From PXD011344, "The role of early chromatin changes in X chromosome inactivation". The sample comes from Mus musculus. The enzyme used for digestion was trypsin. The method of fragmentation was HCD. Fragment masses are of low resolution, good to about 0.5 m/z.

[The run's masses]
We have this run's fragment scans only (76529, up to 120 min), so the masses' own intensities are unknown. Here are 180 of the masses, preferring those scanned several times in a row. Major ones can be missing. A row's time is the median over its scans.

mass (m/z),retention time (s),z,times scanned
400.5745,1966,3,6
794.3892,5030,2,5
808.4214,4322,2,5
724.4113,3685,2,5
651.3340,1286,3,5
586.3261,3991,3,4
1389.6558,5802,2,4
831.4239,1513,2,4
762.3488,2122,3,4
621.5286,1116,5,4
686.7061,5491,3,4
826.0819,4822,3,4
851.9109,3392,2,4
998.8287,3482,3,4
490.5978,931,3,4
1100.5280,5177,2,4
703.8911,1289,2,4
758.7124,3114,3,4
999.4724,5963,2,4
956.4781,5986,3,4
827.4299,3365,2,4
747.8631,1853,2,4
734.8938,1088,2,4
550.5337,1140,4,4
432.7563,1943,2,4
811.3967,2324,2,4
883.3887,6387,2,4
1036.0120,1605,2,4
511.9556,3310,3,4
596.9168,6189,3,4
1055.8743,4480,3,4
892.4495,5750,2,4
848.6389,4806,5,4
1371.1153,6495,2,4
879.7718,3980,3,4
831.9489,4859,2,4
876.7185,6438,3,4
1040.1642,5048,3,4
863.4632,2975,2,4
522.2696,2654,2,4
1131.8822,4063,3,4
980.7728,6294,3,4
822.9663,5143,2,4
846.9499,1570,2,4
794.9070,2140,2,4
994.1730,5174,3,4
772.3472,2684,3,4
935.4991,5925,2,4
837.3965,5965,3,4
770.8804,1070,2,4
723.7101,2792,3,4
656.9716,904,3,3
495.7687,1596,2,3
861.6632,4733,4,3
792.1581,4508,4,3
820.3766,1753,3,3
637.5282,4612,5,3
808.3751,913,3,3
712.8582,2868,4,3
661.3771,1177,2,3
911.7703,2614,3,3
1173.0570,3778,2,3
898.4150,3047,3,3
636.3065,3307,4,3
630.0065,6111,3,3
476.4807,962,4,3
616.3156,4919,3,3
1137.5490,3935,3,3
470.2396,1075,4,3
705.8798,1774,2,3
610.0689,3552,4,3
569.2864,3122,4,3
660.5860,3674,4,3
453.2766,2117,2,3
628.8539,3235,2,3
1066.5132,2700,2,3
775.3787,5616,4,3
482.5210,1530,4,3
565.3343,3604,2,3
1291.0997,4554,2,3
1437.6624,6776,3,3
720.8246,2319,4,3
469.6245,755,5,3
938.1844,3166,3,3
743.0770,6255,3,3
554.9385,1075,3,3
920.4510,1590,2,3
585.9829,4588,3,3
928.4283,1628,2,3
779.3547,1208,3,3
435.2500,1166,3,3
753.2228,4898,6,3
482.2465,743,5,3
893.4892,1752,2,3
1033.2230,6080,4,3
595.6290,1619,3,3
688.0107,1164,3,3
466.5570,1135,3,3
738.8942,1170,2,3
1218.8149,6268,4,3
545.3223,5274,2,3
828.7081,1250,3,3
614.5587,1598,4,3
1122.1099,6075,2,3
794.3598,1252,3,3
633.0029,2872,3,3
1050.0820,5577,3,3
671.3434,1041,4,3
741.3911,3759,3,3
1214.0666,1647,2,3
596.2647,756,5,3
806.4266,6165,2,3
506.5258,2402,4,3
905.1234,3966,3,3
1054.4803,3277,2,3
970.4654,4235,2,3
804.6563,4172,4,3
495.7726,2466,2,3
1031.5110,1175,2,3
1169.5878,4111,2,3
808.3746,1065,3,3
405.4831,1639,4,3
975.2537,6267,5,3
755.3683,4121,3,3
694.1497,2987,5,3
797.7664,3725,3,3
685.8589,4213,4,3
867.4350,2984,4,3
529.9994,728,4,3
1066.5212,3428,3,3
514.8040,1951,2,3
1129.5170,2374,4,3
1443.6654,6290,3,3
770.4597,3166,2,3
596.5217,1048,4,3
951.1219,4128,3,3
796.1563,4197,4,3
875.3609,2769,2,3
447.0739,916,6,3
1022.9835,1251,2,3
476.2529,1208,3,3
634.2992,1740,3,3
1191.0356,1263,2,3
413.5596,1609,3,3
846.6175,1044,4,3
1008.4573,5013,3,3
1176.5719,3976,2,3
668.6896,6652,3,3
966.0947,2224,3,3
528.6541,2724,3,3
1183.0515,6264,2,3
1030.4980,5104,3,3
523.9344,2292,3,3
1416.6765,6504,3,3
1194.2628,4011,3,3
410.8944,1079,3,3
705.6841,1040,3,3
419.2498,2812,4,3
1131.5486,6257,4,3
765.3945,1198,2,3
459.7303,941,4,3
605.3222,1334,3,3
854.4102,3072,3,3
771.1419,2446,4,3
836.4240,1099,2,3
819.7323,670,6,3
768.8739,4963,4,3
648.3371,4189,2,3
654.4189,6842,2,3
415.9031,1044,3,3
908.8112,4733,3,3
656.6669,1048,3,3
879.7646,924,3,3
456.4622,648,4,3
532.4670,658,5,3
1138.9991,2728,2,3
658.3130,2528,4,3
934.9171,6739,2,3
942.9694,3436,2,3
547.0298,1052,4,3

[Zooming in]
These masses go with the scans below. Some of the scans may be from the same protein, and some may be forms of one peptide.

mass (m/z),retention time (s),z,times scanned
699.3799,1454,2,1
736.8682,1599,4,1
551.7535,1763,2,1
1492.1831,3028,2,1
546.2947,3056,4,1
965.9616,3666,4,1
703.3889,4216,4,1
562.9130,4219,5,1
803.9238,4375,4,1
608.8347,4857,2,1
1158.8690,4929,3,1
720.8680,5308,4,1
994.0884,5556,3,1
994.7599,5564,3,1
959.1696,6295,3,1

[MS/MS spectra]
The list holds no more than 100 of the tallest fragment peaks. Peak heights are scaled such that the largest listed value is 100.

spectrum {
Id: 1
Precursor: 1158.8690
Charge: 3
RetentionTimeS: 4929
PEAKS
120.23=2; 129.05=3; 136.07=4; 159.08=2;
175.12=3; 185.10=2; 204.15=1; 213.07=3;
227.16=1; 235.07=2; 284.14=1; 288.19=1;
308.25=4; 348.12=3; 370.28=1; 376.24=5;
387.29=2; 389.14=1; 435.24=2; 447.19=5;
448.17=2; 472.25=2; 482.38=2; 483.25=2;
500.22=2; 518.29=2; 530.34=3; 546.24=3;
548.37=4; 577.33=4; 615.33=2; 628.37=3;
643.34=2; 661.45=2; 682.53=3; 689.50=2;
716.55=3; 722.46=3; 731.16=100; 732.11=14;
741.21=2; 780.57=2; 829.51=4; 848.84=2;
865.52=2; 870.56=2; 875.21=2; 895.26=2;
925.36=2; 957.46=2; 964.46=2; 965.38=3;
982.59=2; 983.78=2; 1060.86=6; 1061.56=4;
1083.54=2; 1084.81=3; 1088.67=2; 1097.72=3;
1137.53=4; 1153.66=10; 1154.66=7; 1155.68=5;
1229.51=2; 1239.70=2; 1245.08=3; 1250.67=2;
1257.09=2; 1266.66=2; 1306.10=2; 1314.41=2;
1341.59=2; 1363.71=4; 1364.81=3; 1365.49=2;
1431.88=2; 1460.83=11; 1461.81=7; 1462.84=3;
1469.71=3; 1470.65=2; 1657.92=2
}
Annotated peaks: 175.12 y_1 +R, 957.46 y_8, 1153.66 y_10 +PV, 577.33 y_10^2, 1266.66 y_11 +L, 1363.71 y_12 +P, 682.53 y_12^2, 1460.83 y_13 +P, 731.16 y_13^2, 780.57 y_14^2 +V, 500.22 b_6, 1469.71 b_15, 1250.67 b_25-18^2, 136.07 imm Y, 1154.66 y_10 isotope, 1364.81 y_12 isotope, 1470.65 b_15 isotope
Possible sequences: {"SGQGGISTESDCAFEPDYAVPPLPVSEGMQHIR": "strong, 90%"}

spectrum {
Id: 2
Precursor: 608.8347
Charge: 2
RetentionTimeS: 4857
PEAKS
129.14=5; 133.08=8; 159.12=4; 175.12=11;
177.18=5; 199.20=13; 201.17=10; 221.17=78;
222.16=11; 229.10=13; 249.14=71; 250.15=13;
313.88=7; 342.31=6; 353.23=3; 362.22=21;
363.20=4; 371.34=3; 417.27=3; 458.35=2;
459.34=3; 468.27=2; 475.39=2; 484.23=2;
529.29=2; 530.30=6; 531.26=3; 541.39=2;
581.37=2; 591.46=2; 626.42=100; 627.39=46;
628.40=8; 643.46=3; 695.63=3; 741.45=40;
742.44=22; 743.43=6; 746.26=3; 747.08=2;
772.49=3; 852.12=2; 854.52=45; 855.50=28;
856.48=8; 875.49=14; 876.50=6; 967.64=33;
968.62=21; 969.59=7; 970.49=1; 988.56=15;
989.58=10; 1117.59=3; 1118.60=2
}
Annotated peaks: 175.12 y_1 +R, 530.30 y_4 +LLE, 643.46 y_5 +L, 875.49 y_7 +CE, 988.56 y_8 +I, 1117.59 y_9 +E, 229.10 b_2 +VE, 342.31 b_3 +I, 626.42 y_5-17, 201.17 a_2, 531.26 y_4 isotope, 627.39 y_5-17 isotope, 876.50 y_7 isotope, 989.58 y_8 isotope, 1118.60 y_9 isotope
Possible sequences: {"VEICELLLER": "very strong, 99%"}

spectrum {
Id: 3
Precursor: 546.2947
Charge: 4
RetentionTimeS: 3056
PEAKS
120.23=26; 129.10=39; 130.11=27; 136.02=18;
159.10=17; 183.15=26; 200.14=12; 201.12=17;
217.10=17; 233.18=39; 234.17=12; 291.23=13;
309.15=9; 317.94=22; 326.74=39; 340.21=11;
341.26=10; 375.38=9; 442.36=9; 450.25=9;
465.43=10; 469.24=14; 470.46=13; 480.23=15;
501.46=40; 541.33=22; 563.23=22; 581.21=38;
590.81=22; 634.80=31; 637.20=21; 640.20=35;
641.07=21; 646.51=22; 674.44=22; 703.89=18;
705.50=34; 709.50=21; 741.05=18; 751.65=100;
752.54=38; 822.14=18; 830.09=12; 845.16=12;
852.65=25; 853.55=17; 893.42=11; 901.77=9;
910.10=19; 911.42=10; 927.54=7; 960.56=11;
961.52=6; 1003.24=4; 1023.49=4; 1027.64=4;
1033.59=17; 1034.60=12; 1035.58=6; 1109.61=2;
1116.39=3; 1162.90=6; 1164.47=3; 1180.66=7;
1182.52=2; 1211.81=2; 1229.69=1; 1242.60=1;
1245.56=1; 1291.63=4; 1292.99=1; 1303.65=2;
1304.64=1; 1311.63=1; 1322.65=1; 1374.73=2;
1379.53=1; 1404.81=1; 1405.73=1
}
Annotated peaks: 291.23 y_3 +SGK, 709.50 y_7, 1033.59 y_10 +PKV, 1291.63 y_12 +EE, 646.51 y_12^2, 1404.81 y_13 +L, 751.65 y_14^2 +P, 183.15 b_4^2, 480.23 b_5 +D, 581.21 b_6 +T, 1245.56 b_12, 129.10 y_1-18, 563.23 b_6-18, 469.24 y_13^3 or y_9^2, 501.46 y_14^3 or b_10-18^2, 120.23 imm F, 1405.73 y_13 isotope
Possible sequences: {"LGHGDTVPLEEPKVISAFSGK selected as M+1": "very strong, 99%"}

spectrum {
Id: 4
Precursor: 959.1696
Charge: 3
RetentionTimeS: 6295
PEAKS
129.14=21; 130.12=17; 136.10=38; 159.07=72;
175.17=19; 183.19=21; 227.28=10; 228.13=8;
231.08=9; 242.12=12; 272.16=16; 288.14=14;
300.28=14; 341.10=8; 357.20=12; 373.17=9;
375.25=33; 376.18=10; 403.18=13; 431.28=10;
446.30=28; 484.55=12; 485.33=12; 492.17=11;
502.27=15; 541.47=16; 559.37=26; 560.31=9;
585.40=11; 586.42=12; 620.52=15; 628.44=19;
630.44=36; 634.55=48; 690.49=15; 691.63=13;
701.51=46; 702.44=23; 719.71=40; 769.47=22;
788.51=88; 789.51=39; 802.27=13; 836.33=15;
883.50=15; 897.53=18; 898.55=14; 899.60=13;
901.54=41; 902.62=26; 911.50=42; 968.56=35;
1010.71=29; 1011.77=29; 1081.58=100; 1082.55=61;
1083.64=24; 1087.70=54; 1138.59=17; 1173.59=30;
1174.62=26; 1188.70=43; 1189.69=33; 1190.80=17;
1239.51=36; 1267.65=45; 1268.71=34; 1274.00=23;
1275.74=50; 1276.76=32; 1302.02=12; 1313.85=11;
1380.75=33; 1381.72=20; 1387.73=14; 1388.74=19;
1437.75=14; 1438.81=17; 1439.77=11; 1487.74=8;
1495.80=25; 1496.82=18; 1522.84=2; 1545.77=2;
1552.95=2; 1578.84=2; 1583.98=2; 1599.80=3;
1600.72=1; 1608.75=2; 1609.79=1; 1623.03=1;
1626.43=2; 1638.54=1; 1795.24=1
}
Annotated peaks: 175.17 y_1 +R, 288.14 y_2 +L, 375.25 y_3 +S, 446.30 y_4 +A, 559.37 y_5 +L, 630.44 y_6 +A, 701.51 y_7 +A, 788.51 y_8 +S, 901.54 y_9 +L, 1087.70 y_11 +EG, 1188.70 y_12 +T, 1275.74 y_13 +S, 1438.81 y_14 +Y, 1495.80 y_15 +G, 1608.75 y_16 +I, 1387.73 y_27^2, 769.47 b_8, 897.53 b_9 +Q, 968.56 b_10 +A, 1081.58 b_11 +L, 1267.65 b_12 +W, 634.55 b_12^2, 1380.75 b_13 +I, 1437.75 b_14 +G, 357.20 y_3-18, 883.50 y_9-18, 541.47 b_11^2 or y_5-18, 719.71 b_14^2 or y_14^2, 136.10 imm Y, 376.18 y_3 isotope, 560.31 y_5 isotope, 702.44 y_7 isotope, 789.51 y_8 isotope, 902.62 y_9 isotope, 1082.55 b_11 isotope, 1189.69 y_12 isotope, 1268.71 b_12 isotope, 1276.76 y_13 isotope, 1381.72 b_13 isotope, 1439.77 y_14 isotope, 1496.82 y_15 isotope, 1609.79 y_16 isotope
Possible sequences: {"TGVSSSHLQALWIGYSTEGLSAALASLR": "very strong, 99%"}

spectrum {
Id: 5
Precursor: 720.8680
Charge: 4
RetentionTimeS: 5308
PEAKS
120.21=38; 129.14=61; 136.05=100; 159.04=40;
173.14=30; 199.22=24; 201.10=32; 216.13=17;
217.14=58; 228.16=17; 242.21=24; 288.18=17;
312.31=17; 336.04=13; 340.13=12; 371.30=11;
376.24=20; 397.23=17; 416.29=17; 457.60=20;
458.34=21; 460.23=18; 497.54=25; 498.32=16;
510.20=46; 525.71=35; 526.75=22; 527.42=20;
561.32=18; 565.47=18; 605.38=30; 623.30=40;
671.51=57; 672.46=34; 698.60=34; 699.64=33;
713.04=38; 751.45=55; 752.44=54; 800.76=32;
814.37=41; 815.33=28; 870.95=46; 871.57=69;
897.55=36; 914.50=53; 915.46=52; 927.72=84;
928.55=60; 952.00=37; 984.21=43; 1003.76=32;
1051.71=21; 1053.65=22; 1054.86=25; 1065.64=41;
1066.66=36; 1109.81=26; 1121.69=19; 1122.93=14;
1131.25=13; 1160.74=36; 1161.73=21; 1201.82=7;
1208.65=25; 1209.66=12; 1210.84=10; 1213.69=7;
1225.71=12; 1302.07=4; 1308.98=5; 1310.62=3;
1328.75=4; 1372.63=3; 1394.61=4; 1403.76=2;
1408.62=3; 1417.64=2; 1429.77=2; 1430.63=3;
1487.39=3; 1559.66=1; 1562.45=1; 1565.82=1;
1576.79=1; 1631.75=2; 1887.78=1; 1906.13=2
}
Annotated peaks: 416.29 y_3 +LRK, 671.51 y_6 +PGT, 497.54 y_9^2 +PPQ, 1121.69 y_11 +AG, 561.32 y_11^2, 1208.65 y_12 +S, 1394.61 y_13 +W, 814.37 y_15^2 +CE, 870.95 y_16^2 +N, 927.72 y_17^2 +L, 984.21 y_18^2 +L, 1065.64 y_19^2 +Y, 397.23 b_4, 199.22 b_4^2, 510.20 b_5 +I, 623.30 b_6 +L, 312.31 b_6^2, 751.45 b_7 +Q, 376.24 b_7^2, 914.50 b_8 +Y, 457.60 b_8^2, 129.14 y_1-18, 136.05 imm Y, 159.04 imm W, 1209.66 y_12 isotope
Possible sequences: {"GHSDILQYLLNCEWSAGPPQPGTLRK": "very strong, 99%"}

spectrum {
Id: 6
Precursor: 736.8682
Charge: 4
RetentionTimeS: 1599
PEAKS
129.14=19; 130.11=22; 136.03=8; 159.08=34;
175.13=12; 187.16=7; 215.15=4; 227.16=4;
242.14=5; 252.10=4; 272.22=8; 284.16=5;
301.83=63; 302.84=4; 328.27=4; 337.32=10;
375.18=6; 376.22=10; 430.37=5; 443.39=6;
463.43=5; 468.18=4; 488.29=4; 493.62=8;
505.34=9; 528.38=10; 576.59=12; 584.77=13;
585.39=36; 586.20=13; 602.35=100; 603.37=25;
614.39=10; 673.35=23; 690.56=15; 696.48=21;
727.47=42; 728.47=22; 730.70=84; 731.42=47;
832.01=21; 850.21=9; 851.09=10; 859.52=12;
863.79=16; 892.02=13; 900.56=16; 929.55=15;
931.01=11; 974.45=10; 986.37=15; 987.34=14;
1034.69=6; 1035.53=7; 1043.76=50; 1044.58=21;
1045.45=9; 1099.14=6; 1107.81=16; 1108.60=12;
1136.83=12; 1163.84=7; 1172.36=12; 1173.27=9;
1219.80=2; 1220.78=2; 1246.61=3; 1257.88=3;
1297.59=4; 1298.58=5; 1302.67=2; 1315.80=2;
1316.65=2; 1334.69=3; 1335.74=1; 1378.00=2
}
Annotated peaks: 175.13 y_1 +R, 376.22 y_3 +SN, 505.34 y_4 +E, 602.35 y_5 +P, 301.83 y_5^2, 673.35 y_6 +A, 337.32 y_6^2, 859.52 y_7 +W, 430.37 y_7^2, 974.45 y_8 +D, 215.15 b_3^2 +WNK, 528.38 b_4 +V, 1035.53 b_8, 929.55 b_16^2, 986.37 b_17^2 +I, 1043.76 b_18^2 +D, 1136.83 b_19^2 +W, 1172.36 b_20^2 +A, 272.22 y_2-17, 284.16 b_2-17, 892.02 b_15-18^2, 1034.69 b_18-18^2, 159.08 imm W, 603.37 y_5 isotope
Possible sequences: {"WNKVHELKEHNGQVTGIDWAPESNR": "very strong, 99%"}

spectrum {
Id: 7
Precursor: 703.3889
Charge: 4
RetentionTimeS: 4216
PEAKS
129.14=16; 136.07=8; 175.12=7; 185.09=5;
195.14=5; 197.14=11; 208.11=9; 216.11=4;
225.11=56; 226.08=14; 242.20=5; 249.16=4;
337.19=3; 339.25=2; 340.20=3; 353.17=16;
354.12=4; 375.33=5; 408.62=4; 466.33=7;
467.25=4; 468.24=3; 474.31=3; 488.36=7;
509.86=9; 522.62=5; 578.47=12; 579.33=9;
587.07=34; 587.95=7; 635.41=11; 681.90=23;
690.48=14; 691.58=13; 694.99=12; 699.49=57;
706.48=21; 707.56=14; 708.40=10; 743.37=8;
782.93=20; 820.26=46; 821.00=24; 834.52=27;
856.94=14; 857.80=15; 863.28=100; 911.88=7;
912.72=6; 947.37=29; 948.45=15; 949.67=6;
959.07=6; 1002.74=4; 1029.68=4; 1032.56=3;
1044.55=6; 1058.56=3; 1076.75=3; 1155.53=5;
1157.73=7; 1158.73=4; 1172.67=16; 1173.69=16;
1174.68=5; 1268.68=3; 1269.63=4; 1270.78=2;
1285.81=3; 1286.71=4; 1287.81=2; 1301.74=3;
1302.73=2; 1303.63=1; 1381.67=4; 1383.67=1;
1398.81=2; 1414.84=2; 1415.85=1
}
Annotated peaks: 175.12 y_1 +R, 375.33 y_3 +SL, 488.36 y_4 +L, 706.48 y_6 +SM, 834.52 y_7 +Q, 474.31 y_8^2 +L, 1172.67 y_10 +PQ, 587.07 y_10^2, 1301.74 y_11 +E, 863.28 y_22^3, 225.11 b_2 +SH, 353.17 b_3 +Q, 466.33 b_4 +L, 1155.53 b_10, 578.47 b_10^2, 1268.68 b_11 +L, 1381.67 b_12 +I, 1058.56 y_9-17, 208.11 b_2-17, 197.14 a_2, 743.37 a_7, 820.26 b_14^2 or y_21^3, 136.07 imm Y, 354.12 b_3 isotope, 1302.73 y_11 isotope
Possible sequences: {"SHQLAAYRDLLIKEPQLQSMLSLR": "very strong, 99%"}

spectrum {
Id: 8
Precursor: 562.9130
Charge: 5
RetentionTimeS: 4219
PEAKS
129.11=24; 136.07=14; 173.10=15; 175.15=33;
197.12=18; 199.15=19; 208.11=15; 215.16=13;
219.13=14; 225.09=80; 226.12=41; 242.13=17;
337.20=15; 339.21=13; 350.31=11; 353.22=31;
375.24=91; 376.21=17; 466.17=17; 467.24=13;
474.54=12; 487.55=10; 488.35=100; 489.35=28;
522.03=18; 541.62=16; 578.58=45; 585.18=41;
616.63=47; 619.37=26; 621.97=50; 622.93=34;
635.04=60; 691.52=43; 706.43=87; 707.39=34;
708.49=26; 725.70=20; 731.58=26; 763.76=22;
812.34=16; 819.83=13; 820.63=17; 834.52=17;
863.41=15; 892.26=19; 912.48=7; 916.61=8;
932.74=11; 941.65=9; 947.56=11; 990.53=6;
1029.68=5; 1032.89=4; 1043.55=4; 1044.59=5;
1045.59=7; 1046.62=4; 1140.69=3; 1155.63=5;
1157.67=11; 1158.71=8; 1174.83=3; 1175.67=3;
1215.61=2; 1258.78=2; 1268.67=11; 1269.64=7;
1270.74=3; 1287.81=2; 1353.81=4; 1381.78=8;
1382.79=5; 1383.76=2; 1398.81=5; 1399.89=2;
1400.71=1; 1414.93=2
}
Same neutral mass as scan 7, at another charge and at about the same time. Recurring here: that scan's b_11, b_12, y_1, y_3, y_4, y_6, y_7 and y_8^2.
Annotated peaks: 175.15 y_1 +R, 375.24 y_3 +SL, 488.35 y_4 +L, 619.37 y_5 +M, 706.43 y_6 +S, 834.52 y_7 +Q, 947.56 y_8 +L, 474.54 y_8^2, 225.09 b_2 +SH, 353.22 b_3 +Q, 466.17 b_4 +L, 522.03 b_9^2, 1155.63 b_10 +L, 578.58 b_10^2, 1268.67 b_11 +L, 635.04 b_11^2, 1381.78 b_12 +I, 691.52 b_12^2, 932.74 b_16^2, 731.58 b_19^3 +LQS, 197.12 a_2, 136.07 imm Y, 376.21 y_3 isotope, 489.35 y_4 isotope, 707.39 y_6 isotope, 1269.64 b_11 isotope, 1382.79 b_12 isotope
Possible sequences: {"SHQLAAYRDLLIKEPQLQSMLSLR": "very strong, 99%"}

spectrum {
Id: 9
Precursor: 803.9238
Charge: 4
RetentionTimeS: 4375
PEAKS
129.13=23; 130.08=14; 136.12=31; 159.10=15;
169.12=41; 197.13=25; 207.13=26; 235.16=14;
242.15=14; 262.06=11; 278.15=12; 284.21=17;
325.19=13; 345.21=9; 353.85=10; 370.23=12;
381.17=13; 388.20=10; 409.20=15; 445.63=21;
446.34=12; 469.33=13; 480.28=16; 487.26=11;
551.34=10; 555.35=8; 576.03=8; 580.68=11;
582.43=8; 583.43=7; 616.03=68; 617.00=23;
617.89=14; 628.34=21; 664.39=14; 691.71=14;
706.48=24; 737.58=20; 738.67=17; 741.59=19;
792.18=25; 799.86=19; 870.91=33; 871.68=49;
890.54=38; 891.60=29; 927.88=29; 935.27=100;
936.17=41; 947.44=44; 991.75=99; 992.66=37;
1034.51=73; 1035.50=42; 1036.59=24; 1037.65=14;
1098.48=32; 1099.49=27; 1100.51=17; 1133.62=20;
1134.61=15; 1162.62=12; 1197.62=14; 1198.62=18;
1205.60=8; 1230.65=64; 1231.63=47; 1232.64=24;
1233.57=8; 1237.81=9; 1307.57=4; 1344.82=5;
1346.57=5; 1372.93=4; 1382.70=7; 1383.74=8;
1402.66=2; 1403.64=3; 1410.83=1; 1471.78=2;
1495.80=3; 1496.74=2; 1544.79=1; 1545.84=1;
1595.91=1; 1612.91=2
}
Annotated peaks: 278.15 y_2 +MK, 409.20 y_3 +M, 480.28 y_4 +A, 551.34 y_5 +A, 664.39 y_6 +L, 890.54 y_8 +PE, 947.44 y_9 +G, 1034.51 y_10 +S, 1133.62 y_11 +V, 1230.65 y_12 +P, 616.03 y_12^2, 1471.78 y_14 +QL, 388.20 b_5, 487.26 b_6 +V, 1372.93 b_13, 737.58 b_14^2 +T, 1544.79 b_15 +A, 870.91 b_17^2 +PV, 935.27 b_18^2 +Q, 991.75 b_19^2 +L, 1403.64 y_26-18^2, 370.23 b_5-18, 469.33 b_6-18, 582.43 b_7-18, 1098.48 b_11-17, 1344.82 a_13, 129.13 b_2 or y_1-18, 1035.50 y_10 isotope, 1099.49 b_11-17 isotope, 1134.61 y_11 isotope, 1231.63 y_12 isotope, 1545.84 b_15 isotope
Possible sequences: {"GASATVLEETRKETAPVQLPVSGPELAAMMK selected as M+1": "very strong, 99%"}

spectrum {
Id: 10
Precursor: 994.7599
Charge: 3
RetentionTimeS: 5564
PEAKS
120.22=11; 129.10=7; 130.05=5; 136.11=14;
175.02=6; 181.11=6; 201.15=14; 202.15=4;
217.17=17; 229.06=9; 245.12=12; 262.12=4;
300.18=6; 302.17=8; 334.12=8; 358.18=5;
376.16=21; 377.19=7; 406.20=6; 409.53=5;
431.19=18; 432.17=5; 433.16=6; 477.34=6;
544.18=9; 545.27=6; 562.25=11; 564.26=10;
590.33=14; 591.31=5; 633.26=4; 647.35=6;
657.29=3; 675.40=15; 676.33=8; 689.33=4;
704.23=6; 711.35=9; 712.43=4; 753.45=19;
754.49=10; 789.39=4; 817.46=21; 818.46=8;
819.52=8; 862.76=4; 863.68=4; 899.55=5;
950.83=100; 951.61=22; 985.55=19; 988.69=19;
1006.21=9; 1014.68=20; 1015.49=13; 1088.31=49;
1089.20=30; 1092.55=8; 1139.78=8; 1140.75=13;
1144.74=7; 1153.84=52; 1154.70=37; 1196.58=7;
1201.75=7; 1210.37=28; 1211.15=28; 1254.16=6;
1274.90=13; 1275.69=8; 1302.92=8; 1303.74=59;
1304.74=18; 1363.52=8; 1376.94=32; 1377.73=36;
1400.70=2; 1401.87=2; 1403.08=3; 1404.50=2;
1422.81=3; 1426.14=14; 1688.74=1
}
Annotated peaks: 175.02 y_1 +R, 262.12 y_2 +S, 406.20 y_4 +SG, 477.34 y_5 +A, 564.26 y_6 +S, 711.35 y_7 +F, 950.83 y_19^2, 1303.74 y_25^2, 1377.73 y_26^2 +F, 1426.14 y_27^2 +P, 229.06 b_2 +MP, 376.16 b_3 +F, 433.16 b_4 +G, 217.17 b_4^2, 562.25 b_5 +E, 675.40 b_6 +L, 1210.37 b_22^2, 1404.50 b_27^2, 245.12 y_2-17, 302.17 y_3-17, 358.18 b_3-18, 544.18 b_5-18, 657.29 b_6-18, 201.15 a_2, 647.35 a_6, 120.22 imm F, 377.19 b_3 isotope, 676.33 b_6 isotope, 712.43 y_7 isotope
Possible sequences: {"MPFGELMFESSSSCGWVHGVCFSASGSR": "very strong, 99%"}

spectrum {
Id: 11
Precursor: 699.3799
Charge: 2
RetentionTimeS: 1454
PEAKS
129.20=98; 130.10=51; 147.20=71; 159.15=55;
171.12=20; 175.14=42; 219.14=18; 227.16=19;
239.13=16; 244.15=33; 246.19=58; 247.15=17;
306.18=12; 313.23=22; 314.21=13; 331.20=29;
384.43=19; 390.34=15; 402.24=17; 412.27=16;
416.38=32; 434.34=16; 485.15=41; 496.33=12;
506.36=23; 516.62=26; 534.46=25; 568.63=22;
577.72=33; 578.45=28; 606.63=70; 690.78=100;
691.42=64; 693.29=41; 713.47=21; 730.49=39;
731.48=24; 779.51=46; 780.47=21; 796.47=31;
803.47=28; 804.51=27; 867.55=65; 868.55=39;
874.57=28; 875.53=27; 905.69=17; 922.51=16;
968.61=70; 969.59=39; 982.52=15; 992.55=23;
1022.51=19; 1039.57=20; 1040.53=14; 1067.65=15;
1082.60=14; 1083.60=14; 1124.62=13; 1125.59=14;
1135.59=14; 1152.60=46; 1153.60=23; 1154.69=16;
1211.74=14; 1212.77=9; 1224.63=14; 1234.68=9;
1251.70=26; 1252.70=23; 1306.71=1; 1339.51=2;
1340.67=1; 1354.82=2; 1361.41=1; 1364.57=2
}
Annotated peaks: 147.20 y_1 +K, 246.19 y_2 +V, 416.38 y_4 +GL, 730.49 y_7 +QSV, 867.55 y_8 +H, 434.34 y_8^2, 968.61 y_9 +T, 485.15 y_9^2, 1067.65 y_10 +V, 534.46 y_10^2, 1154.69 y_11 +S, 1211.74 y_12 +G, 606.63 y_12^2, 244.15 b_2 +WG, 331.20 b_3 +S, 796.47 b_7, 982.52 b_9 +SV, 1039.57 b_10 +G, 1152.60 b_11 +L, 1251.70 b_12 +V, 129.20 y_1-18, 713.47 y_7-17, 313.23 b_3-18, 412.27 b_4-18, 1022.51 b_10-17, 1135.59 b_11-17, 1234.68 b_12-17, 402.24 a_4, 1124.62 a_11, 690.78 p-18^2, 731.48 y_7 isotope, 868.55 y_8 isotope, 969.59 y_9 isotope, 1040.53 b_10 isotope, 1153.60 b_11 isotope, 1212.77 y_12 isotope, 1252.70 b_12 isotope
Possible sequences: {"WGSVTHQSVGLVK": "very strong, 99%"}

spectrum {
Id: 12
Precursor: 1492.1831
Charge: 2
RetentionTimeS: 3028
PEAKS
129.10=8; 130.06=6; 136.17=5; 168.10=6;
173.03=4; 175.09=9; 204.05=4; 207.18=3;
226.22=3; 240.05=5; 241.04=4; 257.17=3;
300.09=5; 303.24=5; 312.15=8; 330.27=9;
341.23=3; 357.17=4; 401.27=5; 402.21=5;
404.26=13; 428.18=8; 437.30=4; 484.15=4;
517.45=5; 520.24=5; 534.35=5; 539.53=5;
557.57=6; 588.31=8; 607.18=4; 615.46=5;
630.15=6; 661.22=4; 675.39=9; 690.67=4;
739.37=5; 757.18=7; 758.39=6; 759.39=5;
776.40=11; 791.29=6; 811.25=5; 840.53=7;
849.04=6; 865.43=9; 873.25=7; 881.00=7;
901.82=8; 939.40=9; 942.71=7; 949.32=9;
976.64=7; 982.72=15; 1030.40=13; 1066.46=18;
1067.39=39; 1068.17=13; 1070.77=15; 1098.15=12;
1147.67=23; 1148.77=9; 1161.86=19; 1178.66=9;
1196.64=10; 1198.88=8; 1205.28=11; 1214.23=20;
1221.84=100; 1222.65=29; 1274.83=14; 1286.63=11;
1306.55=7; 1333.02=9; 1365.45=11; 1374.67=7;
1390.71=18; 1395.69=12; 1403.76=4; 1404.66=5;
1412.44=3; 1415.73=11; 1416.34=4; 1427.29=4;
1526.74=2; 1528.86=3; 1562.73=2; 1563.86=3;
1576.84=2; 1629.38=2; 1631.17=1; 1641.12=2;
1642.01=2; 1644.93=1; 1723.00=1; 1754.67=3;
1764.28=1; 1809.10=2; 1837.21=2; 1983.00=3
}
Annotated peaks: 175.09 y_1 +R, 303.24 y_2 +Q, 404.26 y_3 +T, 517.45 y_4 +I, 588.31 y_5 +A, 675.39 y_6 +S, 776.40 y_7 +T, 1390.71 y_12, 1214.23 y_21^2, 330.27 b_3 +VTE, 1365.45 b_12, 1983.00 y_17-17, 1205.28 y_21-18^2, 312.15 b_3-18, 1576.84 b_14-17, 173.03 a_2, 401.27 a_4, 1147.67 y_10 or b_10, 136.17 imm Y
Possible sequences: {"VTEVQPSDQYSMEVQDENQTSAITQR": "very strong, 99%"}

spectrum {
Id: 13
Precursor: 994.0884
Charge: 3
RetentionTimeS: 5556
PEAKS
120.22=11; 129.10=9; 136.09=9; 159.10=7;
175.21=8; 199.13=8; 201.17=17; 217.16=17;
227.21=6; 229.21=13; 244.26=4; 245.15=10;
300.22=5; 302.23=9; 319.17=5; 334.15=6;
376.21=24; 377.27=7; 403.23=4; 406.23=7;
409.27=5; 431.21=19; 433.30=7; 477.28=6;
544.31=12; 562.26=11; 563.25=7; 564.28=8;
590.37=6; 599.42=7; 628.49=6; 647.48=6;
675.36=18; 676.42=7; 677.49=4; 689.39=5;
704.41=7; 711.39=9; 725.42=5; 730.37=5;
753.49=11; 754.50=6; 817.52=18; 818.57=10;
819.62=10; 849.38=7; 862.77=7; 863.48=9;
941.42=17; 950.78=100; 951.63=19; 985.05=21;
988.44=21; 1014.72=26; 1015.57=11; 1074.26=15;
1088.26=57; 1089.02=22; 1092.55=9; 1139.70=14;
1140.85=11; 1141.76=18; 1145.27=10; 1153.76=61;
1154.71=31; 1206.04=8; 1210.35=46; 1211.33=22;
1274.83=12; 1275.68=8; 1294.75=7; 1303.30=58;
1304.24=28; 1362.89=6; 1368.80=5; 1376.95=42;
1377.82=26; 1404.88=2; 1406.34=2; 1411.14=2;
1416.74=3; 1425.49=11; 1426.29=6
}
Annotated peaks: 175.21 y_1 +R, 319.17 y_3 +GS, 406.23 y_4 +S, 477.28 y_5 +A, 564.28 y_6 +S, 711.39 y_7 +F, 725.42 y_14^2, 1153.76 y_22^2, 1210.35 y_23^2 +L, 1274.83 y_24^2 +E, 1303.30 y_25^2 +G, 1376.95 y_26^2 +F, 1425.49 y_27^2 +P, 229.21 b_2 +MP, 376.21 b_3 +F, 433.30 b_4 +G, 217.16 b_4^2, 562.26 b_5 +E, 675.36 b_6 +L, 244.26 y_2-18, 245.15 y_2-17, 302.23 y_3-17, 544.31 b_5-18, 201.17 a_2, 941.42 a_8, 950.78 y_19^2 or y_27^3, 988.44 p-18^3, 120.22 imm F, 159.10 imm W, 377.27 b_3 isotope, 676.42 b_6 isotope
Possible sequences: {"MPFGELM(ox)FE(-h2o)SSSSCGWVHGVCFSASGSR": "very weak, 35%", "MPFGELM(ox)FES(-h2o)SSSCGWVHGVCFSASGSR": "very weak, 10%", "MPFGELM(ox)FESS(-h2o)SSCGWVHGVCFSASGSR": "very weak, 10%", "MPFGE(-h2o)LM(ox)FESSSSCGWVHGVCFSASGSR": "very weak, 5%", "none of these": "weak, 40%"}
The peaks do not settle the modification site.

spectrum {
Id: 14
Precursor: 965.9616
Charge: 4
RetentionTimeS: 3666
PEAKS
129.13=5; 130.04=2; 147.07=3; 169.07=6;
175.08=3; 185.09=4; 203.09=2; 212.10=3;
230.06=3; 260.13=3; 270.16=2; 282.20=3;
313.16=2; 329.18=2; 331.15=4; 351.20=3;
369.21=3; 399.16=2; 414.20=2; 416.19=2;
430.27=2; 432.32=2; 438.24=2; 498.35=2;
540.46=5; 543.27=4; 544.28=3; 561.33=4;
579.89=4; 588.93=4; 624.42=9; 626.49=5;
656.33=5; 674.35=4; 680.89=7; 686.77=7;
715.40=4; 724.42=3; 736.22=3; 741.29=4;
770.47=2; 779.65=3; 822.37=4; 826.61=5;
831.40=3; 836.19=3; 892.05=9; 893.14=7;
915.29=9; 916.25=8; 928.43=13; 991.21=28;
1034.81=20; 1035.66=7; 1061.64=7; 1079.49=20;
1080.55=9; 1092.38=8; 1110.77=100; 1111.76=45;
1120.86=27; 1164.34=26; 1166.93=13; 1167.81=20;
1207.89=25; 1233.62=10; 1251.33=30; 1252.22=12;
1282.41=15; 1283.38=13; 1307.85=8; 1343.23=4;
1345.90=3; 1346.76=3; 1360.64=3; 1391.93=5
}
Annotated peaks: 147.07 y_1 +K, 331.15 y_3 +LA, 1282.41 y_11, 991.21 y_18^2, 1034.81 y_19^2 +S, 1092.38 y_20^2 +D, 1120.86 y_21^2 +G, 1164.34 y_22^2 +S, 1207.89 y_23^2 +S, 1251.33 y_24^2 +S, 1307.85 y_25^2 +L, 1343.23 y_26^2 +A, 1391.93 y_27^2 +P, 928.43 y_27^3, 329.18 b_3 +KEA, 1079.49 b_11, 588.93 b_12^2 +P, 624.42 b_13^2 +A, 1360.64 b_14 +L, 680.89 b_14^2, 724.42 b_15^2 +S, 129.13 y_1-18, 313.16 y_3-18, 369.21 b_4-17, 831.40 b_9-18, 230.06 a_2, 1080.55 b_11 isotope, 1283.38 y_11 isotope
Possible sequences: {"KEAGGDFGSETPALSSSGDSPVNSLSTTEDTYRVSLAK": "very strong, 98%"}

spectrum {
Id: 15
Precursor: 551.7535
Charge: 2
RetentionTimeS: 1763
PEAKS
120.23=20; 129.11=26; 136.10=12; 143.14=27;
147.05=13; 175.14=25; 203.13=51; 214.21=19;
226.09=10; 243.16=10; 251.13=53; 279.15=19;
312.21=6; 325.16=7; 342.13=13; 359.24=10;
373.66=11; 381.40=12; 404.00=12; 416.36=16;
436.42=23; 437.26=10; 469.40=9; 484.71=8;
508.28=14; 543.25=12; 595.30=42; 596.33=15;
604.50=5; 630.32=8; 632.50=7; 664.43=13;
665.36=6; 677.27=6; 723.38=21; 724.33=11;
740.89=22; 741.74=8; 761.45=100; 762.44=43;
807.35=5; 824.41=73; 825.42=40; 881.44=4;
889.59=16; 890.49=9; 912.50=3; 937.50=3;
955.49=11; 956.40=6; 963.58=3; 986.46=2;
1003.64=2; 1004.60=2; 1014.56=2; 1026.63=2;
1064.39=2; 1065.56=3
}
Annotated peaks: 175.14 y_1 +R, 437.26 y_3 +FD, 595.30 y_5 +SA, 723.38 y_6 +Q, 824.41 y_7 +T, 955.49 y_8 +M, 279.15 b_2 +FM, 807.35 y_7-17, 937.50 y_8-18, 469.40 y_8-18^2, 251.13 a_2, 508.28 y_4 or b_4, 596.33 y_5 isotope, 724.33 y_6 isotope, 825.42 y_7 isotope, 956.40 y_8 isotope
Possible sequences: {"FMTQSAFDR": "very strong, 99%"}

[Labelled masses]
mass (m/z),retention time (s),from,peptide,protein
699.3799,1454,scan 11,WGSVTHQSVGLVK,Herc2
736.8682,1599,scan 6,WNKVHELKEHNGQVTGIDWAPESNR,Arpc1b
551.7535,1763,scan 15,FMTQSAFDR,Tanc1
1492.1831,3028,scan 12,VTEVQPSDQYSMEVQDENQTSAITQR,Tanc2
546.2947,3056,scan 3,LGHGDTVPLEEPKVISAFSGK selected as M+1,Herc2
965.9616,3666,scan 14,KEAGGDFGSETPALSSSGDSPVNSLSTTEDTYRVSLAK,Tanc1
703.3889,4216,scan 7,SHQLAAYRDLLIKEPQLQSMLSLR,Tanc1
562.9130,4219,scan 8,SHQLAAYRDLLIKEPQLQSMLSLR,Tanc1
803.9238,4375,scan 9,GASATVLEETRKETAPVQLPVSGPELAAMMK selected as M+1,Herc2
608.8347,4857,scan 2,VEICELLLER,Tanc1
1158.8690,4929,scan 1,SGQGGISTESDCAFEPDYAVPPLPVSEGMQHIR,a variant or close relative of Tanc2
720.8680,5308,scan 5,GHSDILQYLLNCEWSAGPPQPGTLRK,Tanc1
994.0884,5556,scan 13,MPFGELM(ox)FE(-h2o)SSSSCGWVHGVCFSASGSR (only a guess),"Arpc1b, if the peptide is right"
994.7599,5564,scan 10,MPFGELMFESSSSCGWVHGVCFSASGSR,Arpc1b
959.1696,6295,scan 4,TGVSSSHLQALWIGYSTEGLSAALASLR,Tanc1

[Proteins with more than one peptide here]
- Scans 1 and 12: 2 peptides of Protein TANC2 (Tanc2, A2A690) or of its close relatives.
- Scans 2, 4, 5, 7, 8, 14 and 15: 6 peptides of Protein TANC1 (Tanc1, Q0VGY8). These scans cover residues 18-55, 529-552, 742-750, 876-903, 1009-1034 and 1089-1098 of its 1856 residues.
- Scans 3, 9 and 11: 3 peptides of E3 ubiquitin-protein ligase HERC2 (Herc2, Q4U2R1). These scans cover residues 528-548, 1839-1869 and 2659-2671 of its 4836 residues.
- Scans 6 and 10: 2 peptides of Actin-related protein 2/3 complex subunit 1B (Arpc1b, Q9WV32). These scans cover residues 42-66 and 189-216 of its 372 residues. Scan 13 may belong here too.